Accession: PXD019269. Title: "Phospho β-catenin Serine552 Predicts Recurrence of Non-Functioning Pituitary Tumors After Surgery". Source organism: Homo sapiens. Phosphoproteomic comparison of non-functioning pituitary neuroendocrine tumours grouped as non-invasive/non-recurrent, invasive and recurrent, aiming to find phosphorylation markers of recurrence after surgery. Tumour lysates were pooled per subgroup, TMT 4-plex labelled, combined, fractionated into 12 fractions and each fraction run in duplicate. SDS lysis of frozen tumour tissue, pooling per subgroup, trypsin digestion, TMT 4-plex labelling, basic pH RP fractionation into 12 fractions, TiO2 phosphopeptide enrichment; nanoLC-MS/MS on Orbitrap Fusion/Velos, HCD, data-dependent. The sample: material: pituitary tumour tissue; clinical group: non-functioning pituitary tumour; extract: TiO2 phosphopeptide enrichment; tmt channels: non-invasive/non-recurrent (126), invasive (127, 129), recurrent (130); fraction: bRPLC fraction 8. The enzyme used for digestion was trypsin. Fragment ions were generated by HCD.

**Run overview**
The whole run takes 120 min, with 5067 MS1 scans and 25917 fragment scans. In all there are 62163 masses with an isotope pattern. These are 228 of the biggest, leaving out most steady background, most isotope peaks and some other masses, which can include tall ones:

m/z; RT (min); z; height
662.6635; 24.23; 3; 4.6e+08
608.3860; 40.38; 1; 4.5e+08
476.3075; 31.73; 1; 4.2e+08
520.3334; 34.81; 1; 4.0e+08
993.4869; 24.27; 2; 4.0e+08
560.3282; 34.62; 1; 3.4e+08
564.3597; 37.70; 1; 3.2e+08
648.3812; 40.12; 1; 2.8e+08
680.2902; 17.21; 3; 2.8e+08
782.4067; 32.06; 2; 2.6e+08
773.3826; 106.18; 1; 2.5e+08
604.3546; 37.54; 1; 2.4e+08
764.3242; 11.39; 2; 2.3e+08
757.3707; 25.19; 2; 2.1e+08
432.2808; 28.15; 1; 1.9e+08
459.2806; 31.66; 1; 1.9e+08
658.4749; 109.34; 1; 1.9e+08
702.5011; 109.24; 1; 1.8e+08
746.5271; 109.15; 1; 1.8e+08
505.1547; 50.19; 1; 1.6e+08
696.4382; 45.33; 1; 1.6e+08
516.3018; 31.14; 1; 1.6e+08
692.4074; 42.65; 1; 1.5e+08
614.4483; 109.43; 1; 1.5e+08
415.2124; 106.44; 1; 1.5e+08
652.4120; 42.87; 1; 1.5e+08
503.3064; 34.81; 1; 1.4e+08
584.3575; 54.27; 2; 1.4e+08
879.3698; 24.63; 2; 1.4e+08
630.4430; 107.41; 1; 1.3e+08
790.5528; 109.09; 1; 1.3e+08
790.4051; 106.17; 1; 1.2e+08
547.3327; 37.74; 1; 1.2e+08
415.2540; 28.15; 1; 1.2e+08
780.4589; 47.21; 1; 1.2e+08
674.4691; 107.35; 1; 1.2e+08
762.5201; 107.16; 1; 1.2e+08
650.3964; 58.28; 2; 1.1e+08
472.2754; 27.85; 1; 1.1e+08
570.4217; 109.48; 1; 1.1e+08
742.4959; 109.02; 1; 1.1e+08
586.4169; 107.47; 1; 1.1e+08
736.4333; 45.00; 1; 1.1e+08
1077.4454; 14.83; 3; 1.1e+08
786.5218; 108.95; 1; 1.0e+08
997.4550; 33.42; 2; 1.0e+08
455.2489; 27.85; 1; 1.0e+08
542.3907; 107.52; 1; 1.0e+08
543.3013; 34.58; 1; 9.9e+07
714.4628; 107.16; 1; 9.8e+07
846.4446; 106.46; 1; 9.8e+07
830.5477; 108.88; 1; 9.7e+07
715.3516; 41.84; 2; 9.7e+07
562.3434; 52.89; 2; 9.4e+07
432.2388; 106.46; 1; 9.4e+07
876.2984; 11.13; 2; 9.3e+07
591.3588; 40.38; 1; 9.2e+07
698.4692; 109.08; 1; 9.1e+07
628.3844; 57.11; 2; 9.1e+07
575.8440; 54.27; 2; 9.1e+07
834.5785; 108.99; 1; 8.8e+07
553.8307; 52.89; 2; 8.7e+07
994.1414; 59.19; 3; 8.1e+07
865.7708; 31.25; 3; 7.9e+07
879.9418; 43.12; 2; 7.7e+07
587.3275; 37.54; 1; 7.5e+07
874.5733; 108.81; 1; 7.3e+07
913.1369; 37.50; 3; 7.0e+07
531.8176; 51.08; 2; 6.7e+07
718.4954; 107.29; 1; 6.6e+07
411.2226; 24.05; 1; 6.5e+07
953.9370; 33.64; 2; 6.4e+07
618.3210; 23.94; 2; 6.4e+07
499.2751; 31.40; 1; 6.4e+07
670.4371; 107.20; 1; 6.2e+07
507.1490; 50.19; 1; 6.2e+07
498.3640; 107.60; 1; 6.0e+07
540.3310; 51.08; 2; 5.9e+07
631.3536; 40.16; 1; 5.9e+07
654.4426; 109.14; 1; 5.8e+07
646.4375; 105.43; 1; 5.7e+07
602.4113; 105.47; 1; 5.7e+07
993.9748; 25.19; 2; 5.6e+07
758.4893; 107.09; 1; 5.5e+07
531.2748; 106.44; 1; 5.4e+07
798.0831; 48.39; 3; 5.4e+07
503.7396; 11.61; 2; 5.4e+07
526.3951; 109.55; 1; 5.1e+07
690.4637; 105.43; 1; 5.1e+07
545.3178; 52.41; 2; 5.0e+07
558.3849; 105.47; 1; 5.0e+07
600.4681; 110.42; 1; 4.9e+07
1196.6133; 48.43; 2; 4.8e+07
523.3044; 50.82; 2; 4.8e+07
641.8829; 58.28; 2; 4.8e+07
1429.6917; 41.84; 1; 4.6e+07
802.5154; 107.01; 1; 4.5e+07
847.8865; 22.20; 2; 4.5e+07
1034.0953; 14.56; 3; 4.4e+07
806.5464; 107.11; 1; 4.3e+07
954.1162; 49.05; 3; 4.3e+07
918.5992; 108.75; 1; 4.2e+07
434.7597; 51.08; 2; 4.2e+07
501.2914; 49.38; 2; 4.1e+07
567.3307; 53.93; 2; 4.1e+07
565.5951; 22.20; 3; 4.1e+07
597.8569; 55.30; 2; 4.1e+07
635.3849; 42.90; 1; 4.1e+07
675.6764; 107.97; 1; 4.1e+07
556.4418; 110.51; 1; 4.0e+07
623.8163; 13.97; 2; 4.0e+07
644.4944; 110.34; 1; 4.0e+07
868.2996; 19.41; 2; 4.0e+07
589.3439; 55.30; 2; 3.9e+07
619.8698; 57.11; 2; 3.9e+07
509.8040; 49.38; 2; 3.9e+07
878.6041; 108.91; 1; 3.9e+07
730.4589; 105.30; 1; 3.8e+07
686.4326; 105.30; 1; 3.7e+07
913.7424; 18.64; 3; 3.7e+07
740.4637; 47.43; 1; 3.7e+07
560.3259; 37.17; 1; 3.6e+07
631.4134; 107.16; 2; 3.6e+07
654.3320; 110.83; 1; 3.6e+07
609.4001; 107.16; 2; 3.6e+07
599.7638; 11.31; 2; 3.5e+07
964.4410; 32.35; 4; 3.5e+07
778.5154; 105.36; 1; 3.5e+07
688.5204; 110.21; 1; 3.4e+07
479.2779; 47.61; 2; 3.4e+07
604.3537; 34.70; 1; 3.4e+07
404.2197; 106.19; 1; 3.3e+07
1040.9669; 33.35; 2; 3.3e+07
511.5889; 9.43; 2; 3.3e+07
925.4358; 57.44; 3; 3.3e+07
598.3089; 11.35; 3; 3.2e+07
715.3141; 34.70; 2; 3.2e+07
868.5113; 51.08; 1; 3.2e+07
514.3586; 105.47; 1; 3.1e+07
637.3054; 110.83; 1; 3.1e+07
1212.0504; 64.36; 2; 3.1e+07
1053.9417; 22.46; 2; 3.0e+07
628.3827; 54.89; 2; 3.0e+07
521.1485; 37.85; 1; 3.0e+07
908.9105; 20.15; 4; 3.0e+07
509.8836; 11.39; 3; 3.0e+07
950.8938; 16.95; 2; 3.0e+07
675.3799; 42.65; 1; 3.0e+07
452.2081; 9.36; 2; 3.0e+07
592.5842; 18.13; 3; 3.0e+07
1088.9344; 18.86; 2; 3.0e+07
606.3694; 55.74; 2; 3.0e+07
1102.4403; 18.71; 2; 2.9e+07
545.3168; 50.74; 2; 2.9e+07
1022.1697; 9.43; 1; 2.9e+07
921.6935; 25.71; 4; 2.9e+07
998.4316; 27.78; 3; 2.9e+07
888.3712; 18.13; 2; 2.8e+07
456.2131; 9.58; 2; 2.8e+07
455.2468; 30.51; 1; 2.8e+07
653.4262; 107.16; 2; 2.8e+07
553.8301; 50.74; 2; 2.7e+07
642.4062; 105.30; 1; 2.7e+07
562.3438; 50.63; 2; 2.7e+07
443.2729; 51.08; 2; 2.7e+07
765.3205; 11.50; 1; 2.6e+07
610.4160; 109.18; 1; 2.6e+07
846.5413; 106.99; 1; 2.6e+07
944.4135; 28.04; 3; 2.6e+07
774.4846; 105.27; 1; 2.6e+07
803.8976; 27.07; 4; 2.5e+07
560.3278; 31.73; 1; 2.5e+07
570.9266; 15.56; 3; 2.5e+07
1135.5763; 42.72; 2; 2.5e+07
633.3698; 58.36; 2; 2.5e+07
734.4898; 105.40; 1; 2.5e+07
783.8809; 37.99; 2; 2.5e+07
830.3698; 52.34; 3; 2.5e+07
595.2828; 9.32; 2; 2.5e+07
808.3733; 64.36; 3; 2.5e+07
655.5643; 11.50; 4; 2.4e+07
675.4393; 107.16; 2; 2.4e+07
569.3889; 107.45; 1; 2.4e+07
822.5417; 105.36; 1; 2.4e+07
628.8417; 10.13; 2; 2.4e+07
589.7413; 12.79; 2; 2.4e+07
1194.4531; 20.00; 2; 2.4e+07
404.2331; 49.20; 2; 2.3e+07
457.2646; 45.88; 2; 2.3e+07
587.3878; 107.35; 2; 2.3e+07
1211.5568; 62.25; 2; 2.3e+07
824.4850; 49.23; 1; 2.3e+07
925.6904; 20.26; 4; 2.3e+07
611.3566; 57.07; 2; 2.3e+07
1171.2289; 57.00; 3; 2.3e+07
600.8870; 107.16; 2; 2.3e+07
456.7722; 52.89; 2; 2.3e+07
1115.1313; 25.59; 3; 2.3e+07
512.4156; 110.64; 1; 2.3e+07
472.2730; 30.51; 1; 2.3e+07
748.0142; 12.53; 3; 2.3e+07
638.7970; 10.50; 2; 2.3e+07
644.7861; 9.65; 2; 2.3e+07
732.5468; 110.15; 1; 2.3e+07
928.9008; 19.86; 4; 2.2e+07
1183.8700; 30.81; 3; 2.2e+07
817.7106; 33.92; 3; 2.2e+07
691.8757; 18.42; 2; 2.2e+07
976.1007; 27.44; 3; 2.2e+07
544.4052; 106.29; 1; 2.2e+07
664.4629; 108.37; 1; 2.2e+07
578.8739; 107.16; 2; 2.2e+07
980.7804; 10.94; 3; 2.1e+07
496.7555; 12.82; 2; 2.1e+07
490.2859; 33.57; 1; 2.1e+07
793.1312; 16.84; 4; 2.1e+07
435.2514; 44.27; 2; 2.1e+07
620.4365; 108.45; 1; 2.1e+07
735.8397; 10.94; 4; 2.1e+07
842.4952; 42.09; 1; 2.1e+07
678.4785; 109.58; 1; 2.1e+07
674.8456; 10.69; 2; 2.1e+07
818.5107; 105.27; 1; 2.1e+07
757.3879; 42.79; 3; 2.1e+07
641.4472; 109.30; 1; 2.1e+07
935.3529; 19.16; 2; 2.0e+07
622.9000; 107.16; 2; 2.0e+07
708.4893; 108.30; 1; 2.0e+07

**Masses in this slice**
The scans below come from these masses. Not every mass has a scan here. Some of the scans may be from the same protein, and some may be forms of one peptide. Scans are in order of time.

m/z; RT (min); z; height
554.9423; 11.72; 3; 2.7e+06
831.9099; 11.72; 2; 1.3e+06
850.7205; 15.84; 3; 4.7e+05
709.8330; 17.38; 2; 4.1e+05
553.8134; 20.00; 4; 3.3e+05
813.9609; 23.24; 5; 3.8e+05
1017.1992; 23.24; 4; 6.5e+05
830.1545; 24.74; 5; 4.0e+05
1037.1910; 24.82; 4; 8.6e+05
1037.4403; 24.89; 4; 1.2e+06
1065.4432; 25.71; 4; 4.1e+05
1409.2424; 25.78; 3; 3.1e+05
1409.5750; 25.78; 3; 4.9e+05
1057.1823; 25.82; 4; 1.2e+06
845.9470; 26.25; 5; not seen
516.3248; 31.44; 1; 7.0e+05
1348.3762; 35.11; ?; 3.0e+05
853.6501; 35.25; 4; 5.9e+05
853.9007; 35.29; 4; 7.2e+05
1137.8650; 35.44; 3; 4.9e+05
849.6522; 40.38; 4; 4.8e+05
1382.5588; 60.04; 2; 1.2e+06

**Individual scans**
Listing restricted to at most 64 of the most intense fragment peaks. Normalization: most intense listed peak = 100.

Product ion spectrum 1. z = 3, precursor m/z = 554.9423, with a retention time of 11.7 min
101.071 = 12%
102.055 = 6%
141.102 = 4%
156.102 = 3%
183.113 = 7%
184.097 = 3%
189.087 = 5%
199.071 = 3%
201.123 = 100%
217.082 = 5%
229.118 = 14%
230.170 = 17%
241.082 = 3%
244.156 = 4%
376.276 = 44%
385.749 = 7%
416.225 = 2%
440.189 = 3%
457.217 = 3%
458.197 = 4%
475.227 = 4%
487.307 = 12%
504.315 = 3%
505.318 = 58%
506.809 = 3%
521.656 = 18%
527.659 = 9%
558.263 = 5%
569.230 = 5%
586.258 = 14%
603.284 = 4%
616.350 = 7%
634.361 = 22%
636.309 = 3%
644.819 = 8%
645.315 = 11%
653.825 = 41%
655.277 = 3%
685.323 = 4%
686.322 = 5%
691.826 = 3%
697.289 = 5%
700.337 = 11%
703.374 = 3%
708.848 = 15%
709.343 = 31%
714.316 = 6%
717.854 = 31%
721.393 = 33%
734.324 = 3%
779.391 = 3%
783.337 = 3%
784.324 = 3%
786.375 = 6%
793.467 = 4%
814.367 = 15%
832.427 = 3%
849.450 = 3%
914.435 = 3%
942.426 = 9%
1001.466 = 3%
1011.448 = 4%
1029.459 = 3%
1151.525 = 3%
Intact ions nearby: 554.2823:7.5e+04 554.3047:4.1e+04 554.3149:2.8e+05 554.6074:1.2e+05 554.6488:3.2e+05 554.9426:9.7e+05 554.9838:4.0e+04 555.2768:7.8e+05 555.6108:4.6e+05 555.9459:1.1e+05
Fragment assignments: y1 376.276; y2 505.318; y3 634.361; y4 721.393; y5 849.450; y9++ 653.825; y10++ 717.854; b2 229.118; b6 685.323; b7 814.367; b8 942.426; b9 1029.459; y2-H2O 487.307; y2-H2O++ 244.156; y3-H2O 616.350; y5-NH3 832.427; y5-H2O++ 416.225; y9-H2O++ 644.819; y9-NH3++ 645.315; y10-H2O++ 708.848; y10-NH3++ 709.343; b9-H2O 1011.448; a2 201.123; a7 786.375; a8 914.435; a9 1001.466; int(SE-CO) 189.087; int(SE-H2O) 199.071; int(SE) 217.082; int(QGRD) 457.217; int(GRDE) 458.197; imm(Q) 101.071; imm(E) 102.055; intact tag 230.170
Ranked matches: {"DLQGRDEQSEEK[TMT6plex]": "secure"}

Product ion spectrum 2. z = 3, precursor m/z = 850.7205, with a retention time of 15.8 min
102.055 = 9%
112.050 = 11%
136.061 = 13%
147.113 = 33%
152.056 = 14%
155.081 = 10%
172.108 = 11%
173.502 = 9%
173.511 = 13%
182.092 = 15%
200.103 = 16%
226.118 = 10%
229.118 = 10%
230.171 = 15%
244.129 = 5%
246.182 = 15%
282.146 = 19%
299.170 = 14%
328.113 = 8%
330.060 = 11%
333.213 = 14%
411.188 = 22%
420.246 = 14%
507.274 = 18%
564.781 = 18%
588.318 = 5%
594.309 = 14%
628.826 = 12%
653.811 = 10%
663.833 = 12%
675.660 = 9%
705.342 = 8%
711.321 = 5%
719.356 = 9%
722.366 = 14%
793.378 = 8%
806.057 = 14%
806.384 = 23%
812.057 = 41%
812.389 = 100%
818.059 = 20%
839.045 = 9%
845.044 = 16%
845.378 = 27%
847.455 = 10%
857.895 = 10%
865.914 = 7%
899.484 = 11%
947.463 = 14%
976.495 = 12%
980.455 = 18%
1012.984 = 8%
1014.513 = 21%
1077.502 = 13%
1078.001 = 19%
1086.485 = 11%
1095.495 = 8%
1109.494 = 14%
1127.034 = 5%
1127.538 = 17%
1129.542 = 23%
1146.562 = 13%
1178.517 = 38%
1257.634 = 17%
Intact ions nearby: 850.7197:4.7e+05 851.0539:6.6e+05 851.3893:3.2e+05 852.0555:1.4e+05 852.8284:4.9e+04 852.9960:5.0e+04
Fragment assignments: -
Ranked matches: no peptide assigned

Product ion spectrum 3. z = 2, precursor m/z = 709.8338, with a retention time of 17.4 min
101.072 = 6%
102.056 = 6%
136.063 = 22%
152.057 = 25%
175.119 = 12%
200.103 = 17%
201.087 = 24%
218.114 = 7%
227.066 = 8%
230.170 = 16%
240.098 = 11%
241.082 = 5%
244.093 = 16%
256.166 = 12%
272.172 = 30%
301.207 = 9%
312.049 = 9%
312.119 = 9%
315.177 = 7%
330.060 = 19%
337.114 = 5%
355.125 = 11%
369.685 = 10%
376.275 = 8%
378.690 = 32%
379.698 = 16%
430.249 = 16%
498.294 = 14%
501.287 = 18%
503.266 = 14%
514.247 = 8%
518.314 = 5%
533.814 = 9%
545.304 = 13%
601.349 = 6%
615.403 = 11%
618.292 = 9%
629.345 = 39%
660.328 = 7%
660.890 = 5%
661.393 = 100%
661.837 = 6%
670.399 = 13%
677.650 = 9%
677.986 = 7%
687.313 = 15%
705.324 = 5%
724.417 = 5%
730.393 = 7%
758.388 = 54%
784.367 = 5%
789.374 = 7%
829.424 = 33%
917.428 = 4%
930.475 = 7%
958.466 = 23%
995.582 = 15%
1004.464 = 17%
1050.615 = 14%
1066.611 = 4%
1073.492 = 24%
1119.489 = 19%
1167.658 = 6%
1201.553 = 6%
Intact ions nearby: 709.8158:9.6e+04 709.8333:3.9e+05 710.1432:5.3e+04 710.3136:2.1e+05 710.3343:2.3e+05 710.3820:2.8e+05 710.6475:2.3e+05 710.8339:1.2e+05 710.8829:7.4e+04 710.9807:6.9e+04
Fragment assignments: y2 218.114; b1 301.207; b2 430.249; b3 501.287; b4 629.345; b5 758.388; b6 829.424; b7 958.466; b8 1073.492; b9 1201.553; y2-H2O 200.103; y2-NH3 201.087; a4 601.349; a5 730.393; a7 930.475; imm(Q) 101.072; imm(E) 102.056; intact tag 230.170
Ranked matches: {"[TMT6plex]-AEAQEAEDQQA": "secure"}

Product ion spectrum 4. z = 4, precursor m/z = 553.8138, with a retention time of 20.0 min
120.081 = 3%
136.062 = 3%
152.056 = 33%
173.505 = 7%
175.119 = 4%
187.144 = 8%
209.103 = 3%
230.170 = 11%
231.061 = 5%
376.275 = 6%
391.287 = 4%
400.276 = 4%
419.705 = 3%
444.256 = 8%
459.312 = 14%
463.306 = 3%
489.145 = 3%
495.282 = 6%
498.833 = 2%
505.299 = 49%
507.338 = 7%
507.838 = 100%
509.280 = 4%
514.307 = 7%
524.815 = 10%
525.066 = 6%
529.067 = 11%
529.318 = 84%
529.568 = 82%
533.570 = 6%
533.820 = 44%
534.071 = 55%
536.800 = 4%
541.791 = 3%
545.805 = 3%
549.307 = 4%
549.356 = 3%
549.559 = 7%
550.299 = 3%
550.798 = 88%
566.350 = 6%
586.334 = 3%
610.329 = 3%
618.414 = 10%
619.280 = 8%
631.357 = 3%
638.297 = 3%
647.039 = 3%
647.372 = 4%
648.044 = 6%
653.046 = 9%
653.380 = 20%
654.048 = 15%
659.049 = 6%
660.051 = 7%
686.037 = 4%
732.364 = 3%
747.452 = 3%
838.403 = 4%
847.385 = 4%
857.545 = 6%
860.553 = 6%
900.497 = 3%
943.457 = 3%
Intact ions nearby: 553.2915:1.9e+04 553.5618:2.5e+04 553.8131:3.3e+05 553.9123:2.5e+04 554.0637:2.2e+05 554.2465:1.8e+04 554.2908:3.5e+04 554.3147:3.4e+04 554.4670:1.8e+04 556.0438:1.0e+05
Fragment assignments: y1 376.275; y2 463.306; y4++ 459.312; y5++ 507.838; b4 631.357; b7++ 509.280; y5-H2O++ 498.833; y6-H3PO4++ 549.356; b8-H3PO4++ 550.798; precursor-H3PO4++++ 529.318; precursor-H2O++++ 549.307; precursor-NH3++++ 549.559; intact tag 230.170; precursor-H3PO4++++ 13C 529.568
Ranked matches: {"[TMT6plex]-TVNSTRET[Phospho]PPK[TMT6plex]SK[TMT6plex]": "secure"}

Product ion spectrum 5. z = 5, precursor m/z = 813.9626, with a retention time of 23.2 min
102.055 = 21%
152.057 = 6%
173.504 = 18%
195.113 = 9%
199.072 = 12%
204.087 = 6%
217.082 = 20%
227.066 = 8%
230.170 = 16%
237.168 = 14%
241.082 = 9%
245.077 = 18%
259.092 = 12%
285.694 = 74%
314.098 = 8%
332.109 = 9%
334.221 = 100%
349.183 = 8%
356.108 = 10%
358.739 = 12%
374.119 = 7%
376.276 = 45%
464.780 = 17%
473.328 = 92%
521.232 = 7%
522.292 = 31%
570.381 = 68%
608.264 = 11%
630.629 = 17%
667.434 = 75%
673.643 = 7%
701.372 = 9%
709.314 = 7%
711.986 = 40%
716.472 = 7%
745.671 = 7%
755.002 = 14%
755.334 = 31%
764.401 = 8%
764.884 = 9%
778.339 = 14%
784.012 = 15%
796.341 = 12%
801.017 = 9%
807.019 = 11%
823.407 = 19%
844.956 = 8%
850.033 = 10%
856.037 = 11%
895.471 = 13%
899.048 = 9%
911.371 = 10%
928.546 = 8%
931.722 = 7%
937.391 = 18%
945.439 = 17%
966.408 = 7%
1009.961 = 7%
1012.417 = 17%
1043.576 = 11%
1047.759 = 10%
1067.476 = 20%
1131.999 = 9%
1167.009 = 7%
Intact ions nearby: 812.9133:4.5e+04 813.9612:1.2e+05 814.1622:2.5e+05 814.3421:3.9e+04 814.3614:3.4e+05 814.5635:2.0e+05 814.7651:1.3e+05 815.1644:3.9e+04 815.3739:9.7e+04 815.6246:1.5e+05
Fragment assignments: y1 376.276; y2 473.328; y2++ 237.168; y3 570.381; y3++ 285.694; y4 667.434; y4++ 334.221; b2 716.472; b2++ 358.739; b4 928.546; b4++ 464.780; b5 1043.576; b5++ 522.292; b8++ 701.372; b10++ 823.407; b12++ 945.439; b12+++ 630.629; b13++ 1009.961; b13+++ 673.643; b14++ 1067.476; b14+++ 711.986; b15++ 1131.999; b15+++ 755.002; b16+++ 784.012; b18+++ 856.037; b19+++ 899.048; b20+++ 937.391; b21+++ 966.408; b23+++ 1047.759; b16-NH3++ 1167.009; int(PP) 195.113; int(ES-H2O) 199.072; int(ES) 217.082; int(DE-H2O) 227.066; int(EE-H2O) 241.082; int(DE) 245.077; int(EE) 259.092; int(DES-H2O) 314.098; int(DES) 332.109; int(EDE-H2O) 356.108; int(EDE) 374.119; imm(E) 102.055; intact tag 230.170; b15+++ 13C 755.334
Ranked matches: {"[TMT6plex]-K[TMT6plex]EPDDSRDEDEDEDESSEEDSEDEEPPPK[TMT6plex]": "secure"}

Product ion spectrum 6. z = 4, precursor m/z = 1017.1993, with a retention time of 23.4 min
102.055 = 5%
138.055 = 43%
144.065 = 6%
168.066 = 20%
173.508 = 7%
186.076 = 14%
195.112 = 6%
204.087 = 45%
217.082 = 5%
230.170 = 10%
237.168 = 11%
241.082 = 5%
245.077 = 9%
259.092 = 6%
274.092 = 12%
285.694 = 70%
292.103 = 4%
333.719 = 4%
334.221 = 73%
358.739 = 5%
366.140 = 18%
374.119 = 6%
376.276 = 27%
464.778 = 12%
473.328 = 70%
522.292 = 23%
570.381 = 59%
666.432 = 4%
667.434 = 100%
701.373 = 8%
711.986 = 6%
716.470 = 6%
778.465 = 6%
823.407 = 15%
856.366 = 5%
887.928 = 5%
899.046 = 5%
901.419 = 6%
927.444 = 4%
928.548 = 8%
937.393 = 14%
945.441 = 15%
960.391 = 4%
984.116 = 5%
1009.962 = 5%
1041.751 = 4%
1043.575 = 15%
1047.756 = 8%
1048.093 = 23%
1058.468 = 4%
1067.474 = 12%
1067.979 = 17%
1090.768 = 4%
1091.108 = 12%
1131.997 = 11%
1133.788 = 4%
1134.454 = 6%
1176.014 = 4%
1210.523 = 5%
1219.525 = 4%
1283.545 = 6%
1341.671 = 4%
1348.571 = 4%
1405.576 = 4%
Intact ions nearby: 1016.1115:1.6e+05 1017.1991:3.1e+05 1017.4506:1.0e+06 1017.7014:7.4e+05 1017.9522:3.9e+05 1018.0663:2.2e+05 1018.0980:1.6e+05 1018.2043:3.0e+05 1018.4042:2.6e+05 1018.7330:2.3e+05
Same neutral mass as scan 5, in a different charge state and at about the same time. Shared peaks include that scan's b23+++, y1, y2, y2++, y3, y3++, y4 and y4++.
Fragment assignments: y1 376.276; y2 473.328; y2++ 237.168; y3 570.381; y3++ 285.694; y4 667.434; y4++ 334.221; b2 716.470; b2++ 358.739; b4 928.548; b4++ 464.778; b5 1043.575; b5++ 522.292; b8++ 701.373; b10++ 823.407; b11++ 887.928; b12++ 945.441; b13++ 1009.962; b14++ 1067.474; b14+++ 711.986; b15++ 1131.997; b18++ 1283.545; b19+++ 899.046; b20++ 1405.576; b20+++ 937.393; b23+++ 1047.756; b24+++ 1090.768; b25+++ 1133.788; y5-H2O 778.465; b14-H2O++ 1058.468; b17-NH3++ 1210.523; int(PP) 195.112; int(ES) 217.082; int(EE-H2O) 241.082; int(DE) 245.077; int(EE) 259.092; int(EDE) 374.119; imm(E) 102.055; intact tag 230.170; b23+++ 13C 1048.093; b14++ 13C 1067.979; b24+++ 13C 1091.108
Ranked matches: {"[TMT6plex]-K[TMT6plex]EPDDSRDEDEDEDESSEEDSEDEEPPPK[TMT6plex]": "secure"}

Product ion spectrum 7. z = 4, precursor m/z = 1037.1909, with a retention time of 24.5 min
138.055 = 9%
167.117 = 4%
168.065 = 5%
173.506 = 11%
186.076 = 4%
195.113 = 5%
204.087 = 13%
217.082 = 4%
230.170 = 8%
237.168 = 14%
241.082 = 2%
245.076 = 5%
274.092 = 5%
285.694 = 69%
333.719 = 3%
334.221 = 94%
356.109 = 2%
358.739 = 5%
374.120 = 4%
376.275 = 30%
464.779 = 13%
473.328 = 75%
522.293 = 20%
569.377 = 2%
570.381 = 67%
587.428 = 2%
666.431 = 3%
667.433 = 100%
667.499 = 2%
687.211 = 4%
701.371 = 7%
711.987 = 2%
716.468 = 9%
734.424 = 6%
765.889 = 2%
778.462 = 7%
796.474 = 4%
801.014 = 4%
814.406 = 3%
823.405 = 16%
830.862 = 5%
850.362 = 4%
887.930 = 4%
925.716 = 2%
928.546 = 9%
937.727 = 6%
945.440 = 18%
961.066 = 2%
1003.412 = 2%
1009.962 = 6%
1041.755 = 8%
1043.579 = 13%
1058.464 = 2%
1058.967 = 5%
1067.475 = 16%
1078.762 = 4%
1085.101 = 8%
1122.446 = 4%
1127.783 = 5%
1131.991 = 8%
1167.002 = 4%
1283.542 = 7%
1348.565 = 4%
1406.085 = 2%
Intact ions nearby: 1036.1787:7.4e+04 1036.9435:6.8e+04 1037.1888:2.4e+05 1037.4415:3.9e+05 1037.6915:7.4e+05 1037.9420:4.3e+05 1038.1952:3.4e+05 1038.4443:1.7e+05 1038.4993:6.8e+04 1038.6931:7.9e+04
Compared with scan 5, this peptide measures about 79.96 Da heavier. Recurring here: that scan's b15++, y1, y2, y2++, y3, y3++, y4 and y4++.
Fragment assignments: y1 376.275; y2 473.328; y2++ 237.168; y3 570.381; y3++ 285.694; y4 667.433; y4++ 334.221; y5 796.474; b1 587.428; b2 716.468; b2++ 358.739; b4 928.546; b4++ 464.779; b5 1043.579; b5++ 522.293; b8++ 701.371; b9++ 765.889; b10++ 823.405; b11++ 887.930; b12++ 945.440; b13++ 1009.962; b14++ 1067.475; b14+++ 711.987; b15++ 1131.991; b18++ 1283.542; y5-H2O 778.462; b10-H2O++ 814.406; b14-H2O++ 1058.464; b14-NH3++ 1058.967; b16-NH3++ 1167.002; int(PP-CO) 167.117; int(PP) 195.113; int(ES) 217.082; int(DE) 245.076; int(EDE-H2O) 356.109; int(EDE) 374.120; intact tag 230.170
Ranked matches: {"[TMT6plex]-K[TMT6plex]EPDDSRDEDEDEDESSEEDS[Phospho]EDEEPPPK[TMT6plex]": "favoured", "[TMT6plex]-K[TMT6plex]EPDDSRDEDEDEDESS[Phospho]EEDSEDEEPPPK[TMT6plex]": "outside chance", "[TMT6plex]-K[TMT6plex]EPDDSRDEDEDEDES[Phospho]SEEDSEDEEPPPK[TMT6plex]": "outside chance"}
Too few site-determining ions to place the modification firmly.

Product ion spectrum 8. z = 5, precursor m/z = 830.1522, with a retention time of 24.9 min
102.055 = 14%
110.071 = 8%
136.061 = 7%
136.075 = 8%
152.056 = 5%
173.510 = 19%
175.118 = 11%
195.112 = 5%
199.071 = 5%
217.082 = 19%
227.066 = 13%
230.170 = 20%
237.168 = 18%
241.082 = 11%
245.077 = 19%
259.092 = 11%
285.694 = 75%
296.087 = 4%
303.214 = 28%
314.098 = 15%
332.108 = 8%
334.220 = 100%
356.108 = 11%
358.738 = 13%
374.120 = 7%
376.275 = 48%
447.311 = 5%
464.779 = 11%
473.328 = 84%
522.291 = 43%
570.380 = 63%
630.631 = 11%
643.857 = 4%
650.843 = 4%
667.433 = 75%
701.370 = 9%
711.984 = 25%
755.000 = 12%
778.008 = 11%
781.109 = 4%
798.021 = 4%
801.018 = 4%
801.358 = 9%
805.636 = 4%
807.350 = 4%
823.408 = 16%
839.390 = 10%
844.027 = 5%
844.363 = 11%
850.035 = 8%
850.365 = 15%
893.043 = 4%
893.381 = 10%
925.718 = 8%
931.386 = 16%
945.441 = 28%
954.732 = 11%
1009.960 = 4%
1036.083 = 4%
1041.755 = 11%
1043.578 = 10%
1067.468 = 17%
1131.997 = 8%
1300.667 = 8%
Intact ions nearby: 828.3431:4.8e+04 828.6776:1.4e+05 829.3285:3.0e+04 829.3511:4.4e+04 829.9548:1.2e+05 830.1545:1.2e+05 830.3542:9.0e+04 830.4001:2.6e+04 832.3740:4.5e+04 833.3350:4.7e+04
Fragment assignments: y1 376.275; y2 473.328; y2++ 237.168; y3 570.380; y3++ 285.694; y4 667.433; y4++ 334.220; b2++ 358.738; b4++ 464.779; b5 1043.578; b5++ 522.291; b7++ 643.857; b8++ 701.370; b10++ 823.408; b12++ 945.441; b12+++ 630.631; b13++ 1009.960; b14++ 1067.468; b14+++ 711.984; b15++ 1131.997; b15+++ 755.000; int(PP) 195.112; int(ES-H2O) 199.071; int(ES) 217.082; int(DE-H2O) 227.066; int(EE-H2O) 241.082; int(DE) 245.077; int(EE) 259.092; int(DES-H2O) 314.098; int(DES) 332.108; int(EDE-H2O) 356.108; int(EDE) 374.120; imm(E) 102.055; intact tag 230.170
Ranked matches: {"[TMT6plex]-K[TMT6plex]EPDDSRDEDEDEDESS[Phospho]EEDSEDEEPPPK[TMT6plex] at M+1": "uncertain", "[TMT6plex]-K[TMT6plex]EPDDSRDEDEDEDES[Phospho]SEEDSEDEEPPPK[TMT6plex] at M+1": "outside chance", "[TMT6plex]-K[TMT6plex]EPDDSRDEDEDEDESSEEDS[Phospho]EDEEPPPK[TMT6plex] at M+1": "outside chance"}
Too few site-determining ions to place the modification firmly.

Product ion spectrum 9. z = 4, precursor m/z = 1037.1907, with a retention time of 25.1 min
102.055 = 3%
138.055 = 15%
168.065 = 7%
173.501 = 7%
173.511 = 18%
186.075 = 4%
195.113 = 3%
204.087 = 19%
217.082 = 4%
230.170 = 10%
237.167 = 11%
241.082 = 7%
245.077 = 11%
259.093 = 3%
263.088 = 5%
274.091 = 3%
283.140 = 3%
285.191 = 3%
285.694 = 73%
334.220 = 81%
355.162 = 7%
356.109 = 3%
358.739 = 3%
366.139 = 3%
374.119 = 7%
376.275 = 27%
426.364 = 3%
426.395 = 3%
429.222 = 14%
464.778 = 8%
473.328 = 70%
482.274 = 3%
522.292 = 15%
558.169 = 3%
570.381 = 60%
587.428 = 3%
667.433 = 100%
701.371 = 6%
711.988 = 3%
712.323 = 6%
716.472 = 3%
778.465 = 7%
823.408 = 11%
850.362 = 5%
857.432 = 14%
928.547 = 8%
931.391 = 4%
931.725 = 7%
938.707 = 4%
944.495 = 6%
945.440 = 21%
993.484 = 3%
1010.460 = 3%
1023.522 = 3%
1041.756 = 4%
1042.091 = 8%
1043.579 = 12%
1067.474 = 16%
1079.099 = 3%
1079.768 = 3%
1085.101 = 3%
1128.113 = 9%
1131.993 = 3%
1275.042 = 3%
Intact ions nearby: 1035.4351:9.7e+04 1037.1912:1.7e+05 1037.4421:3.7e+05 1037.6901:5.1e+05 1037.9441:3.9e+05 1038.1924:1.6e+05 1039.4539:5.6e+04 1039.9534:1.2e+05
Fragment assignments: y1 376.275; y2 473.328; y2++ 237.167; y3 570.381; y3++ 285.694; y4 667.433; y4++ 334.220; b1 587.428; b2 716.472; b2++ 358.739; b4 928.547; b4++ 464.778; b5 1043.579; b5++ 522.292; b8++ 701.371; b10++ 823.408; b12++ 945.440; b14++ 1067.474; b14+++ 711.988; b15++ 1131.993; y5-H2O 778.465; y7-NH3 1023.522; int(PP) 195.113; int(SE) 217.082; int(EE-H2O) 241.082; int(DE) 245.077; int(EE) 259.093; int(EDE-H2O) 356.109; int(EDE) 374.119; imm(E) 102.055; intact tag 230.170; b14+++ 13C 712.323
Ranked matches: {"[TMT6plex]-K[TMT6plex]EPDDSRDEDEDEDES[Phospho]SEEDSEDEEPPPK[TMT6plex]": "outside chance", "[TMT6plex]-K[TMT6plex]EPDDSRDEDEDEDESS[Phospho]EEDSEDEEPPPK[TMT6plex]": "outside chance", "[TMT6plex]-K[TMT6plex]EPDDSRDEDEDEDESSEEDS[Phospho]EDEEPPPK[TMT6plex]": "outside chance"}
Too few site-determining ions to place the modification firmly.

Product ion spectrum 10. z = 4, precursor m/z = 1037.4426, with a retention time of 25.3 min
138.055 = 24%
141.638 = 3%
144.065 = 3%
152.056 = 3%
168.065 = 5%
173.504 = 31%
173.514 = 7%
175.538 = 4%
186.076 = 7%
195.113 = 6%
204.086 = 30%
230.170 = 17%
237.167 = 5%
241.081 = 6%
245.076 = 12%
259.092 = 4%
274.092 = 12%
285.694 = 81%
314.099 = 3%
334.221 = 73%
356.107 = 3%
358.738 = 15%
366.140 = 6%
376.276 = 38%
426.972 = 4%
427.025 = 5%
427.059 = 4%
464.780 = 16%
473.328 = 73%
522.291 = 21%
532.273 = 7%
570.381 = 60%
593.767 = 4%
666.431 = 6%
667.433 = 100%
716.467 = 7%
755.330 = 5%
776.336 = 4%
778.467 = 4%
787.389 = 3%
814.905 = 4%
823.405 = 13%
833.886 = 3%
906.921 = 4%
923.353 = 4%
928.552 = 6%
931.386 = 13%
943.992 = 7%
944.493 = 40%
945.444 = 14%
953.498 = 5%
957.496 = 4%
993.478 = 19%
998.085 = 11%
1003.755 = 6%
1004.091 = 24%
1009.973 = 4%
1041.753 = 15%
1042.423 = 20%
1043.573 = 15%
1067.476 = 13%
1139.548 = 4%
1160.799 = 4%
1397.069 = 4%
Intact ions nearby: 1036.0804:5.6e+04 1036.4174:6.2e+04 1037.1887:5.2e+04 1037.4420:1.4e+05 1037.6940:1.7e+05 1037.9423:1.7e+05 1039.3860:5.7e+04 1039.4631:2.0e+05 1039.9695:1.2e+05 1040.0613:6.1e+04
Fragment assignments: y1 376.276; y2 473.328; y2++ 237.167; y3 570.381; y3++ 285.694; y4 667.433; y4++ 334.221; b2 716.467; b2++ 358.738; b4 928.552; b4++ 464.780; b5 1043.573; b5++ 522.291; b10++ 823.405; b12++ 945.444; b13++ 1009.973; b14++ 1067.476; y5-H2O 778.467; int(PP) 195.113; int(EE-H2O) 241.081; int(DE) 245.076; int(EE) 259.092; intact tag 230.170
Ranked matches: {"[TMT6plex]-K[TMT6plex]EPDDSRDEDEDEDES[Phospho]SEEDSEDEEPPPK[TMT6plex] at M+1": "outside chance", "[TMT6plex]-K[TMT6plex]EPDDSRDEDEDEDESS[Phospho]EEDSEDEEPPPK[TMT6plex] at M+1": "outside chance", "[TMT6plex]-K[TMT6plex]EPDDSRDEDEDEDESSEEDS[Phospho]EDEEPPPK[TMT6plex] at M+1": "outside chance"}
Too few site-determining ions to place the modification firmly.

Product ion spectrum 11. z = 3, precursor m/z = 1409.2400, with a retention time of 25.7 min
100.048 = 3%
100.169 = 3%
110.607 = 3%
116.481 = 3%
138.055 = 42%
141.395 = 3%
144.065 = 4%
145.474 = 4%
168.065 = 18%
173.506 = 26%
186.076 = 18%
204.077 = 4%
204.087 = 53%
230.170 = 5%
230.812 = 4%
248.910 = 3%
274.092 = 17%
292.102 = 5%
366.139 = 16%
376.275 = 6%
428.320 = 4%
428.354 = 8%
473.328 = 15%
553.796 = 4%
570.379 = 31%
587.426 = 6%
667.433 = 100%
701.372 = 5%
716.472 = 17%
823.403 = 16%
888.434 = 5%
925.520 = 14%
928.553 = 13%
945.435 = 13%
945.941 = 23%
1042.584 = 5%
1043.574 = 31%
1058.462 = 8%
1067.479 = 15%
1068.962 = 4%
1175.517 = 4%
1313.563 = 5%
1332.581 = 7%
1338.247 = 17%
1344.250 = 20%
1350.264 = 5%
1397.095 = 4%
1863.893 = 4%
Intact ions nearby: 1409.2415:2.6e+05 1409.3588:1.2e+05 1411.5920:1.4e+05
Relative to scan 5, the neutral mass is about 159.92 Da heavier. Recurring here: scan 5's b8++, b10++, b12++, b14++, y1, y2, y3 and y4.
Fragment assignments: y1 376.275; y2 473.328; y3 570.379; y4 667.433; y6 925.520; b1 587.426; b2 716.472; b4 928.553; b5 1043.574; b8++ 701.372; b10++ 823.403; b12++ 945.435; b14++ 1067.479; b16++ 1175.517; b14-H2O++ 1058.462; intact tag 230.170; b12++ 13C 945.941
Ranked matches: {"[TMT6plex]-K[TMT6plex]EPDDSRDEDEDEDESS[Phospho]EEDS[Phospho]EDEEPPPK[TMT6plex]": "favoured", "[TMT6plex]-K[TMT6plex]EPDDSRDEDEDEDES[Phospho]SEEDS[Phospho]EDEEPPPK[TMT6plex]": "outside chance", "[TMT6plex]-K[TMT6plex]EPDDSRDEDEDEDES[Phospho]S[Phospho]EEDSEDEEPPPK[TMT6plex]": "outside chance"}
Too few site-determining ions to place the modification firmly.

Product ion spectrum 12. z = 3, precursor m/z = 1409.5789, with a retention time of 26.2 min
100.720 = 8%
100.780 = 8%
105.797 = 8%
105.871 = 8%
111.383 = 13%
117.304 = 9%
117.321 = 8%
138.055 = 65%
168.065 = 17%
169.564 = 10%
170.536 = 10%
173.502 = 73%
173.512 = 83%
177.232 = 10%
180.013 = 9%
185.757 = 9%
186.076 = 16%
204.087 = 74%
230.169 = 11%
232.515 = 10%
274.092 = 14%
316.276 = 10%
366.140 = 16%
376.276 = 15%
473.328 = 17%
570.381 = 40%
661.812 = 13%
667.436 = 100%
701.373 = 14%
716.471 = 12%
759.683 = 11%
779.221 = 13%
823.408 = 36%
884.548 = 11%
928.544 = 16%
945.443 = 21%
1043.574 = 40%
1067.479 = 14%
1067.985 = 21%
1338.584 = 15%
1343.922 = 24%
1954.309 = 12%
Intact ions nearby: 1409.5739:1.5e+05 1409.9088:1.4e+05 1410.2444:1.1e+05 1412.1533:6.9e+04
Fragment assignments: y1 376.276; y2 473.328; y3 570.381; y4 667.436; b2 716.471; b4 928.544; b5 1043.574; b8++ 701.373; b10++ 823.408; b12++ 945.443; b14++ 1067.479; intact tag 230.169; b14++ 13C 1067.985
Ranked matches: {"[TMT6plex]-K[TMT6plex]EPDDSRDEDEDEDESS[Phospho]EEDS[Phospho]EDEEPPPK[TMT6plex] at M+1": "outside chance", "[TMT6plex]-K[TMT6plex]EPDDSRDEDEDEDES[Phospho]SEEDS[Phospho]EDEEPPPK[TMT6plex] at M+1": "outside chance", "[TMT6plex]-K[TMT6plex]EPDDSRDEDEDEDES[Phospho]S[Phospho]EEDSEDEEPPPK[TMT6plex] at M+1": "outside chance"}
Too few site-determining ions to place the modification firmly.

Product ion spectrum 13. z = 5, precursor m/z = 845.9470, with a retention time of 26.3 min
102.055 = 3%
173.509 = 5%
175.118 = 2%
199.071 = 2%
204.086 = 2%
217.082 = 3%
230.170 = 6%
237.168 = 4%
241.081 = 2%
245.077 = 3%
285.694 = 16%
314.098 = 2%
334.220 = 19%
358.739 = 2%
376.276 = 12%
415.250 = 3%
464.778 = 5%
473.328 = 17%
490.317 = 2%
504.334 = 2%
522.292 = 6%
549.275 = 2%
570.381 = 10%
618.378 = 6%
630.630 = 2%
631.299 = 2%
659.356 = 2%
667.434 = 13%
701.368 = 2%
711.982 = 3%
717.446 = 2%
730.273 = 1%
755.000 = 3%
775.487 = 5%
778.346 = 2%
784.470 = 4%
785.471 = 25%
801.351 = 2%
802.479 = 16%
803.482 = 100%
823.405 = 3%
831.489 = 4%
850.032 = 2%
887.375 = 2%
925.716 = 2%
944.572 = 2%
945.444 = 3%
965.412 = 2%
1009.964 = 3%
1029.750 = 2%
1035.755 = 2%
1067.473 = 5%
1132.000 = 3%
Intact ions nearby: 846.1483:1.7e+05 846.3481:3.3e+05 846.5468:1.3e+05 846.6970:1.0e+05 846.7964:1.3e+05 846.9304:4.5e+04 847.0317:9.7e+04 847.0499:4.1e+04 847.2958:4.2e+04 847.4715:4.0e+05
Fragment assignments: y1 376.276; y2 473.328; y2++ 237.168; y3 570.381; y3++ 285.694; y4 667.434; y4++ 334.220; b2++ 358.739; b4++ 464.778; b5++ 522.292; b8++ 701.368; b10++ 823.405; b10+++ 549.275; b12++ 945.444; b12+++ 630.630; b13++ 1009.964; b14++ 1067.473; b14+++ 711.982; b15++ 1132.000; b15+++ 755.000; imm(E) 102.055; intact tag 230.170
Ranked matches: {"[TMT6plex]-K[TMT6plex]EPDDSRDEDEDEDESS[Phospho]EEDS[Phospho]EDEEPPPK[TMT6plex]": "outside chance", "[TMT6plex]-K[TMT6plex]EPDDSRDEDEDEDES[Phospho]SEEDS[Phospho]EDEEPPPK[TMT6plex]": "outside chance", "[TMT6plex]-K[TMT6plex]EPDDSRDEDEDEDES[Phospho]S[Phospho]EEDSEDEEPPPK[TMT6plex]": "outside chance"}
Too few site-determining ions to place the modification firmly.

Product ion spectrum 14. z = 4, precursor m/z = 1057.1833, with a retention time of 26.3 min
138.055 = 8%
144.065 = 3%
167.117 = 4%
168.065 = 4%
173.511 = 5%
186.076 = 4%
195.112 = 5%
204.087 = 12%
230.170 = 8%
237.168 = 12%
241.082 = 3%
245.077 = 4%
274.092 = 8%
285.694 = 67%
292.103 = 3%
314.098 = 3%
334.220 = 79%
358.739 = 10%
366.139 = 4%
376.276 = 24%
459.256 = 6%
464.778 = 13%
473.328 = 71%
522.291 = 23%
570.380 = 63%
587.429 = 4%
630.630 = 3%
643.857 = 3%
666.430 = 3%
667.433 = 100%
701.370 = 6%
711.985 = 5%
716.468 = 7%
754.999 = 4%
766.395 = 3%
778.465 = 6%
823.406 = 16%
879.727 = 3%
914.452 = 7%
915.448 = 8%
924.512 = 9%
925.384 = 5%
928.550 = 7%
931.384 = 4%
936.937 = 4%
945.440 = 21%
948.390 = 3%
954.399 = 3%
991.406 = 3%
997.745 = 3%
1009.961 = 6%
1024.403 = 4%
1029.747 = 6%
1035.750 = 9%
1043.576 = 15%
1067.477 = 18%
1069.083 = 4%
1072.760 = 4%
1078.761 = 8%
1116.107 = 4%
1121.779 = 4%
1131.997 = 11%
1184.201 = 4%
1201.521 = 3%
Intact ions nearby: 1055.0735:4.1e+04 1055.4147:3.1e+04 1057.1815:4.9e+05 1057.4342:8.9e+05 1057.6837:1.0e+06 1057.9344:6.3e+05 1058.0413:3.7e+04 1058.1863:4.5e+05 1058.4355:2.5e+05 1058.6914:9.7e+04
Fragment assignments: y1 376.276; y2 473.328; y2++ 237.168; y3 570.380; y3++ 285.694; y4 667.433; y4++ 334.220; b1 587.429; b2 716.468; b2++ 358.739; b4 928.550; b4++ 464.778; b5 1043.576; b5++ 522.291; b7++ 643.857; b8++ 701.370; b10++ 823.406; b12++ 945.440; b12+++ 630.630; b13++ 1009.961; b14++ 1067.477; b14+++ 711.985; b15++ 1131.997; b15+++ 754.999; y5-H2O 778.465; int(PP-CO) 167.117; int(PP) 195.112; int(DE) 245.077; intact tag 230.170
Ranked matches: {"[TMT6plex]-K[TMT6plex]EPDDSRDEDEDEDES[Phospho]S[Phospho]EEDSEDEEPPPK[TMT6plex]": "outside chance", "[TMT6plex]-K[TMT6plex]EPDDSRDEDEDEDESS[Phospho]EEDS[Phospho]EDEEPPPK[TMT6plex]": "outside chance", "[TMT6plex]-K[TMT6plex]EPDDSRDEDEDEDES[Phospho]SEEDS[Phospho]EDEEPPPK[TMT6plex]": "outside chance"}
Too few site-determining ions to place the modification firmly.

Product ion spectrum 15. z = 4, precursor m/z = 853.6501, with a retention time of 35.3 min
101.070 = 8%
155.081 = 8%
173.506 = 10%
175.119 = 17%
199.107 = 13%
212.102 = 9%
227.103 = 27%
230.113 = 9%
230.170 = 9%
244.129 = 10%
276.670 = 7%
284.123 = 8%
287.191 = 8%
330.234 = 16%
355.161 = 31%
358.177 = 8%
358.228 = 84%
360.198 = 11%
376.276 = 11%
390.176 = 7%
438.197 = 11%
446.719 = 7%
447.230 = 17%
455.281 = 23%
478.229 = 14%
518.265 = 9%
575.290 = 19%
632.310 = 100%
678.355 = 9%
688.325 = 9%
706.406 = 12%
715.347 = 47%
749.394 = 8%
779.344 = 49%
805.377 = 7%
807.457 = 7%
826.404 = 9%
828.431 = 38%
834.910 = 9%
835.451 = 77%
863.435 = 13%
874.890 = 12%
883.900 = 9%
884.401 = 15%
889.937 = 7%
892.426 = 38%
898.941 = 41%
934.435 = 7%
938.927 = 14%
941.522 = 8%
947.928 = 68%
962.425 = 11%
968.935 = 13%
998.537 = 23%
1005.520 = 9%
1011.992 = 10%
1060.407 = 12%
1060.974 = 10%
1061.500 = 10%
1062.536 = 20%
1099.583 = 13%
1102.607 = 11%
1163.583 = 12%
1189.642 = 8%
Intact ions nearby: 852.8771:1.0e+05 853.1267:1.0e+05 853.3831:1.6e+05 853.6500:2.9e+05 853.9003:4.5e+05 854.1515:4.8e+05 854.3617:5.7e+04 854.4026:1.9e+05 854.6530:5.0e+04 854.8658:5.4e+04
Fragment assignments: y1 175.119; y4 360.198; y5 447.230; y6 518.265; y7 575.290; y8 632.310; y9 779.344; y9++ 390.176; y10 892.426; y10++ 446.719; y11 1005.520; y12 1062.536; y13 1163.583; b1 287.191; b2 358.228; b3 455.281; b6 706.406; b7 835.451; b10 1102.607; b11 1189.642; b16++ 883.900; b17++ 947.928; b19++ 1060.974; y9-CH4SO 715.347; y9-CH4SO++ 358.177; y10-CH4SO 828.431; y12-CH4SO 998.537; y13-CH4SO 1099.583; b16-H3PO4++ 834.910; b16-H2O++ 874.890; b17-H3PO4++ 898.941; b17-H2O++ 938.927; b19-H3PO4++ 1011.992; a2 330.234; a7 807.457; int(PG) 155.081; int(EP-CO) 199.107; int(QT-H2O) 212.102; int(EP) 227.103; int(QT) 230.113; int(PGE) 284.123; int(EQP) 355.161; int(PGEPG) 438.197; int(PPPGE) 478.229; imm(Q) 101.070; intact tag 230.170; b16++ 13C 884.401
Ranked matches: {"[TMT6plex]-GAPPPGEPGLSHS[Phospho]GSEQPEQTGLLM[Oxidation]GGASGGAR": "uncertain", "[TMT6plex]-GAPPPGEPGLSHSGS[Phospho]EQPEQTGLLM[Oxidation]GGASGGAR": "outside chance", "[TMT6plex]-GAPPPGEPGLS[Phospho]HSGSEQPEQTGLLM[Oxidation]GGASGGAR": "outside chance"}
Too few site-determining ions to place the modification firmly.

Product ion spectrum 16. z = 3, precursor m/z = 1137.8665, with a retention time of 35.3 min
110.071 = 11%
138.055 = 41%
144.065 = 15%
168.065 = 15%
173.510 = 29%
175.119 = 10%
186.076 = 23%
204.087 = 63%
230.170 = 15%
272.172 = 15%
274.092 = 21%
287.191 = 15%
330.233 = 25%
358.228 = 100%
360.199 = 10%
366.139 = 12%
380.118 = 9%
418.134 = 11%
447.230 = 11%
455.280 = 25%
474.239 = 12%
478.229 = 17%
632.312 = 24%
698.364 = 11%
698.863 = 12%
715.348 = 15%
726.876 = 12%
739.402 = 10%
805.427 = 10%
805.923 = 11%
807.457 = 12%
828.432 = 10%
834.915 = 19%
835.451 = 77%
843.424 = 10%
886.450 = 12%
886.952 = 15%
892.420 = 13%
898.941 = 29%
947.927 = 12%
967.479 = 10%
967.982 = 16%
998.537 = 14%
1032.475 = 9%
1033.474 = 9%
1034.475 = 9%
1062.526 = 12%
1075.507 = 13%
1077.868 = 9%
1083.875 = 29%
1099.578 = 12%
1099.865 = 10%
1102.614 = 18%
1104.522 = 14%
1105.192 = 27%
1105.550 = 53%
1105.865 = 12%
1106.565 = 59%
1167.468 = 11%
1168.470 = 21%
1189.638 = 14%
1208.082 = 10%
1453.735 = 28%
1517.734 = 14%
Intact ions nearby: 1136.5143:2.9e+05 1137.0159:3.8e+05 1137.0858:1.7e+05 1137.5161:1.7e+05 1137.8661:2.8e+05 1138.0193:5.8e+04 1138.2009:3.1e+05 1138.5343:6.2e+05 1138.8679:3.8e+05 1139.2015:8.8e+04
Fragment assignments: y1 175.119; y4 360.199; y5 447.230; y8 632.312; y12 1062.526; y16 1517.734; b1 287.191; b2 358.228; b3 455.280; b7 835.451; b10 1102.614; b11 1189.638; b17++ 947.927; y9-CH4SO 715.348; y10-CH4SO 828.432; y12-CH4SO 998.537; y13-CH4SO 1099.578; y16-CH4SO 1453.735; b13-H3PO4++ 698.364; b14-H3PO4++ 726.876; b16-H3PO4++ 834.915; b17-H3PO4++ 898.941; a2 330.233; a7 807.457; int(PPPGE) 478.229; imm(H) 110.071; intact tag 230.170; b13-H3PO4++ 13C 698.863
Ranked matches: {"[TMT6plex]-GAPPPGEPGLSHS[Phospho]GSEQPEQTGLLM[Oxidation]GGASGGAR": "probable"}

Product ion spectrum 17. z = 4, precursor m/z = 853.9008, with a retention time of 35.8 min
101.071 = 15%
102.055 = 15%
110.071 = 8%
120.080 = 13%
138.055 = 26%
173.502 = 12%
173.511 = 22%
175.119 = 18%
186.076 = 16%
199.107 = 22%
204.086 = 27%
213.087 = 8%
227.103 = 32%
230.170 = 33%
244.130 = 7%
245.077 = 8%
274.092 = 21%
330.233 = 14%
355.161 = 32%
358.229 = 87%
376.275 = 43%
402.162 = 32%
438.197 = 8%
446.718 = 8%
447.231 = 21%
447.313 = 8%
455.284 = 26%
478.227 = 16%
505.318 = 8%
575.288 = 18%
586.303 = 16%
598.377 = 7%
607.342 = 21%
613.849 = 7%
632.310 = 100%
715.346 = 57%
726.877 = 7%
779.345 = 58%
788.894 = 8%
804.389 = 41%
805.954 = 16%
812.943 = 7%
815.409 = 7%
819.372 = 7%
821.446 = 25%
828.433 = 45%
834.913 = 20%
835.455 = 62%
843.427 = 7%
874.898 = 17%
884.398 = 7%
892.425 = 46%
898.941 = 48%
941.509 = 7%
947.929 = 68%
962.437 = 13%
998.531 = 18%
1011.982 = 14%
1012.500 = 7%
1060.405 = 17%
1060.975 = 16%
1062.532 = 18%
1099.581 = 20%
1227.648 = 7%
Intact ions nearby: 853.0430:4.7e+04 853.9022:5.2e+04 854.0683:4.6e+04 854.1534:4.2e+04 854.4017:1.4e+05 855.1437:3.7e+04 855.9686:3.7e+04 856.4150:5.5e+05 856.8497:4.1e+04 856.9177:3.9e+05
Fragment assignments: y1 175.119; y5 447.231; y7 575.288; y8 632.310; y9 779.345; y10 892.425; y10++ 446.718; y12 1062.532; b2 358.229; b3 455.284; b7 835.455; b15++ 819.372; b17++ 947.929; b19++ 1060.975; y9-CH4SO 715.346; y10-CH4SO 828.433; y11-CH4SO 941.509; y12-CH4SO 998.531; y13-CH4SO 1099.581; y14-CH4SO 1227.648; b14-H3PO4++ 726.877; b16-H3PO4++ 834.913; b16-H2O++ 874.898; b17-H3PO4++ 898.941; b19-H3PO4++ 1011.982; a2 330.233; int(EP-CO) 199.107; int(EP) 227.103; int(EQP) 355.161; int(GSEQ) 402.162; int(PGEPG) 438.197; int(PPPGE) 478.227; imm(Q) 101.071; imm(E) 102.055; imm(H) 110.071; intact tag 230.170
Ranked matches: {"[TMT6plex]-GAPPPGEPGLS[Phospho]HSGSEQPEQTGLLM[Oxidation]GGASGGAR at M+1": "uncertain", "[TMT6plex]-GAPPPGEPGLSHS[Phospho]GSEQPEQTGLLM[Oxidation]GGASGGAR at M+1": "outside chance"}
Too few site-determining ions to place the modification firmly.

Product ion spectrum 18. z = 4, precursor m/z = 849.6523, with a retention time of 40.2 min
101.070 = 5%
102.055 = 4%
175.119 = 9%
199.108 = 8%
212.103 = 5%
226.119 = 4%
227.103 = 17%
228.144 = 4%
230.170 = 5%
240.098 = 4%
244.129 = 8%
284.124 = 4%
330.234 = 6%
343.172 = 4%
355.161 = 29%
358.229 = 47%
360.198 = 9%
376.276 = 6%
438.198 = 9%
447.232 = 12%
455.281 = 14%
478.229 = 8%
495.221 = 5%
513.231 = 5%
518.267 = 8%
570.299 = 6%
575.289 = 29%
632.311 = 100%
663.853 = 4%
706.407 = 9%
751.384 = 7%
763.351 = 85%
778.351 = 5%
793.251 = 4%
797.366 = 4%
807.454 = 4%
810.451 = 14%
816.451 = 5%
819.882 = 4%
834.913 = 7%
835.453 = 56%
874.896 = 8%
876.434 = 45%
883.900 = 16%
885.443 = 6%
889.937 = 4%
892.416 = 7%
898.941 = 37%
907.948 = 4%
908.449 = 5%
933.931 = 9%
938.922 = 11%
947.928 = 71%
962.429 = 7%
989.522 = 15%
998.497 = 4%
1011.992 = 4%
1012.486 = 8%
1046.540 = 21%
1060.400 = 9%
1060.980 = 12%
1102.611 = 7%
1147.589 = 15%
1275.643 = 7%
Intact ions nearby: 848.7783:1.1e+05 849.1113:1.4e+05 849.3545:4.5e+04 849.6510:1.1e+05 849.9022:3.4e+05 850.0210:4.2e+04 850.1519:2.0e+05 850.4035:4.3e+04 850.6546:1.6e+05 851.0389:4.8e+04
Fragment assignments: y1 175.119; y4 360.198; y5 447.232; y6 518.267; y7 575.289; y8 632.311; y9 763.351; y10 876.434; y12 1046.540; y13 1147.589; y14 1275.643; b2 358.229; b3 455.281; b6 706.407; b7 835.453; b9 989.522; b10 1102.611; b12++ 663.853; b16++ 883.900; b17++ 947.928; b19++ 1060.980; y2-H2O 228.144; y4-NH3 343.172; b16-H3PO4++ 834.913; b16-H2O++ 874.896; b17-H3PO4++ 898.941; b17-H2O++ 938.922; b19-H3PO4++ 1011.992; a2 330.234; a7 807.454; int(EP-CO) 199.108; int(QP) 226.119; int(EP) 227.103; int(PGE) 284.124; int(EQP) 355.161; int(PGEPG) 438.198; int(PPPGE) 478.229; int(PEQTG) 513.231; imm(Q) 101.070; imm(E) 102.055; intact tag 230.170; b19-H3PO4++ 13C 1012.486
Ranked matches: {"[TMT6plex]-GAPPPGEPGLSHS[Phospho]GSEQPEQTGLLMGGASGGAR": "uncertain", "[TMT6plex]-GAPPPGEPGLSHSGS[Phospho]EQPEQTGLLMGGASGGAR": "uncertain", "[TMT6plex]-GAPPPGEPGLS[Phospho]HSGSEQPEQTGLLMGGASGGAR": "outside chance"}
Too few site-determining ions to place the modification firmly.

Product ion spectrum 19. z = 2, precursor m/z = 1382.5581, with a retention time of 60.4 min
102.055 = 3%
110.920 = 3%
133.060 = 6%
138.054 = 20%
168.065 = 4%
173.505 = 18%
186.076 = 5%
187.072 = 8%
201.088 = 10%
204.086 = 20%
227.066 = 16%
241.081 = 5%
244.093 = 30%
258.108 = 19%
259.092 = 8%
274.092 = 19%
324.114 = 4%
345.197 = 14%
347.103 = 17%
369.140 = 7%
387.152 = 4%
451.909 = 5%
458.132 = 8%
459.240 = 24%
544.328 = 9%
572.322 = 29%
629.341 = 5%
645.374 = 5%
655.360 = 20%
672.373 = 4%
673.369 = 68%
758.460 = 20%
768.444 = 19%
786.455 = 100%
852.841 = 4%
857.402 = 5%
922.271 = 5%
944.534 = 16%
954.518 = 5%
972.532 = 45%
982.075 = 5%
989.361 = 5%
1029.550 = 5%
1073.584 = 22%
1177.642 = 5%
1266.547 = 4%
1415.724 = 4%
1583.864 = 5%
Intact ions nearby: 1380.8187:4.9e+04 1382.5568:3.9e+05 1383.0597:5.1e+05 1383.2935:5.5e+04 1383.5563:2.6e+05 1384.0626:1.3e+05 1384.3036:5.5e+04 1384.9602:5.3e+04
Fragment assignments: y1 133.060; b1 345.197; b2 459.240; b3 572.322; b4 673.369; b5 786.455; b6 972.532; b7 1073.584; y2-H2O 244.093; b4-H2O 655.360; b5-H2O 768.444; b6-H2O 954.518; a3 544.328; a4 645.374; a5 758.460; a6 944.534; int(GE) 187.072; int(AE) 201.088; int(EE-H2O) 241.081; int(AGE) 258.108; int(EE) 259.092; int(C[Carbamidomethyl]DA) 347.103; int(AGEE) 387.152; imm(E) 102.055
Ranked matches: {"[TMT6plex]-DNLTLWTS[Phospho]DSAGEEC[Carbamidomethyl]DAAEGAEN": "uncertain", "[TMT6plex]-DNLTLWTSDS[Phospho]AGEEC[Carbamidomethyl]DAAEGAEN": "outside chance"}
Too few site-determining ions to place the modification firmly.

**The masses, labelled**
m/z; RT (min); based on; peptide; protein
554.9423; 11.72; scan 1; DLQGRDEQSEEK[TMT6plex]; MYH9
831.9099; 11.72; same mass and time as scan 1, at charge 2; DLQGRDEQSEEK[TMT6plex]; MYH9
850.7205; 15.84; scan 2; unknown; -
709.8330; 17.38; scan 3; [TMT6plex]-AEAQEAEDQQA; PCSK1N
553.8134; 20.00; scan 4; [TMT6plex]-TVNSTRET[Phospho]PPK[TMT6plex]SK[TMT6plex]; HP1BP3
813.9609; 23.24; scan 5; [TMT6plex]-K[TMT6plex]EPDDSRDEDEDEDESSEEDSEDEEPPPK[TMT6plex]; HP1BP3
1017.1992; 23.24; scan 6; [TMT6plex]-K[TMT6plex]EPDDSRDEDEDEDESSEEDSEDEEPPPK[TMT6plex]; HP1BP3
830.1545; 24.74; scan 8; [TMT6plex]-K[TMT6plex]EPDDSRDEDEDEDESS[Phospho]EEDSEDEEPPPK[TMT6plex] at M+1 (site uncertain); HP1BP3
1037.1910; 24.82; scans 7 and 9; [TMT6plex]-K[TMT6plex]EPDDSRDEDEDEDESSEEDS[Phospho]EDEEPPPK[TMT6plex] (site uncertain); HP1BP3
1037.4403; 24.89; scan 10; [TMT6plex]-K[TMT6plex]EPDDSRDEDEDEDES[Phospho]SEEDSEDEEPPPK[TMT6plex] at M+1 (site uncertain); HP1BP3
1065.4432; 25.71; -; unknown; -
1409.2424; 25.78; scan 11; [TMT6plex]-K[TMT6plex]EPDDSRDEDEDEDESS[Phospho]EEDS[Phospho]EDEEPPPK[TMT6plex] (site uncertain); HP1BP3
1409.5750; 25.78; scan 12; [TMT6plex]-K[TMT6plex]EPDDSRDEDEDEDESS[Phospho]EEDS[Phospho]EDEEPPPK[TMT6plex] at M+1 (site uncertain); HP1BP3
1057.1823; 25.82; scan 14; [TMT6plex]-K[TMT6plex]EPDDSRDEDEDEDES[Phospho]S[Phospho]EEDSEDEEPPPK[TMT6plex] (site uncertain); HP1BP3
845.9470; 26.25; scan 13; [TMT6plex]-K[TMT6plex]EPDDSRDEDEDEDESS[Phospho]EEDS[Phospho]EDEEPPPK[TMT6plex] (site uncertain); HP1BP3
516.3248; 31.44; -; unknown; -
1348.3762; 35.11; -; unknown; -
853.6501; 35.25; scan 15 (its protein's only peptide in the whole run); [TMT6plex]-GAPPPGEPGLSHS[Phospho]GSEQPEQTGLLM[Oxidation]GGASGGAR (site uncertain); BCAM (rests on one peptide)
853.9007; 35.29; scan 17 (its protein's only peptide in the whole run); [TMT6plex]-GAPPPGEPGLS[Phospho]HSGSEQPEQTGLLM[Oxidation]GGASGGAR at M+1 (site uncertain); BCAM (rests on one peptide)
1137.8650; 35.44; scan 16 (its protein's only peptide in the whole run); [TMT6plex]-GAPPPGEPGLSHS[Phospho]GSEQPEQTGLLM[Oxidation]GGASGGAR; BCAM (rests on one peptide)
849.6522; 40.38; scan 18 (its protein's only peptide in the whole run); [TMT6plex]-GAPPPGEPGLSHS[Phospho]GSEQPEQTGLLMGGASGGAR (site uncertain); BCAM (rests on one peptide)
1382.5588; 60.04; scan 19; [TMT6plex]-DNLTLWTS[Phospho]DSAGEEC[Carbamidomethyl]DAAEGAEN (site uncertain); YWHAQ

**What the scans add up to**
- Scans 4, 5, 6, 7, 8, 9, 10, 11, 12, 13 and 14: 2 peptides of Heterochromatin protein 1-binding protein 3 (HP1BP3, Q5SSJ5). These scans cover residues 44-56 and 426-454 of its 553 residues.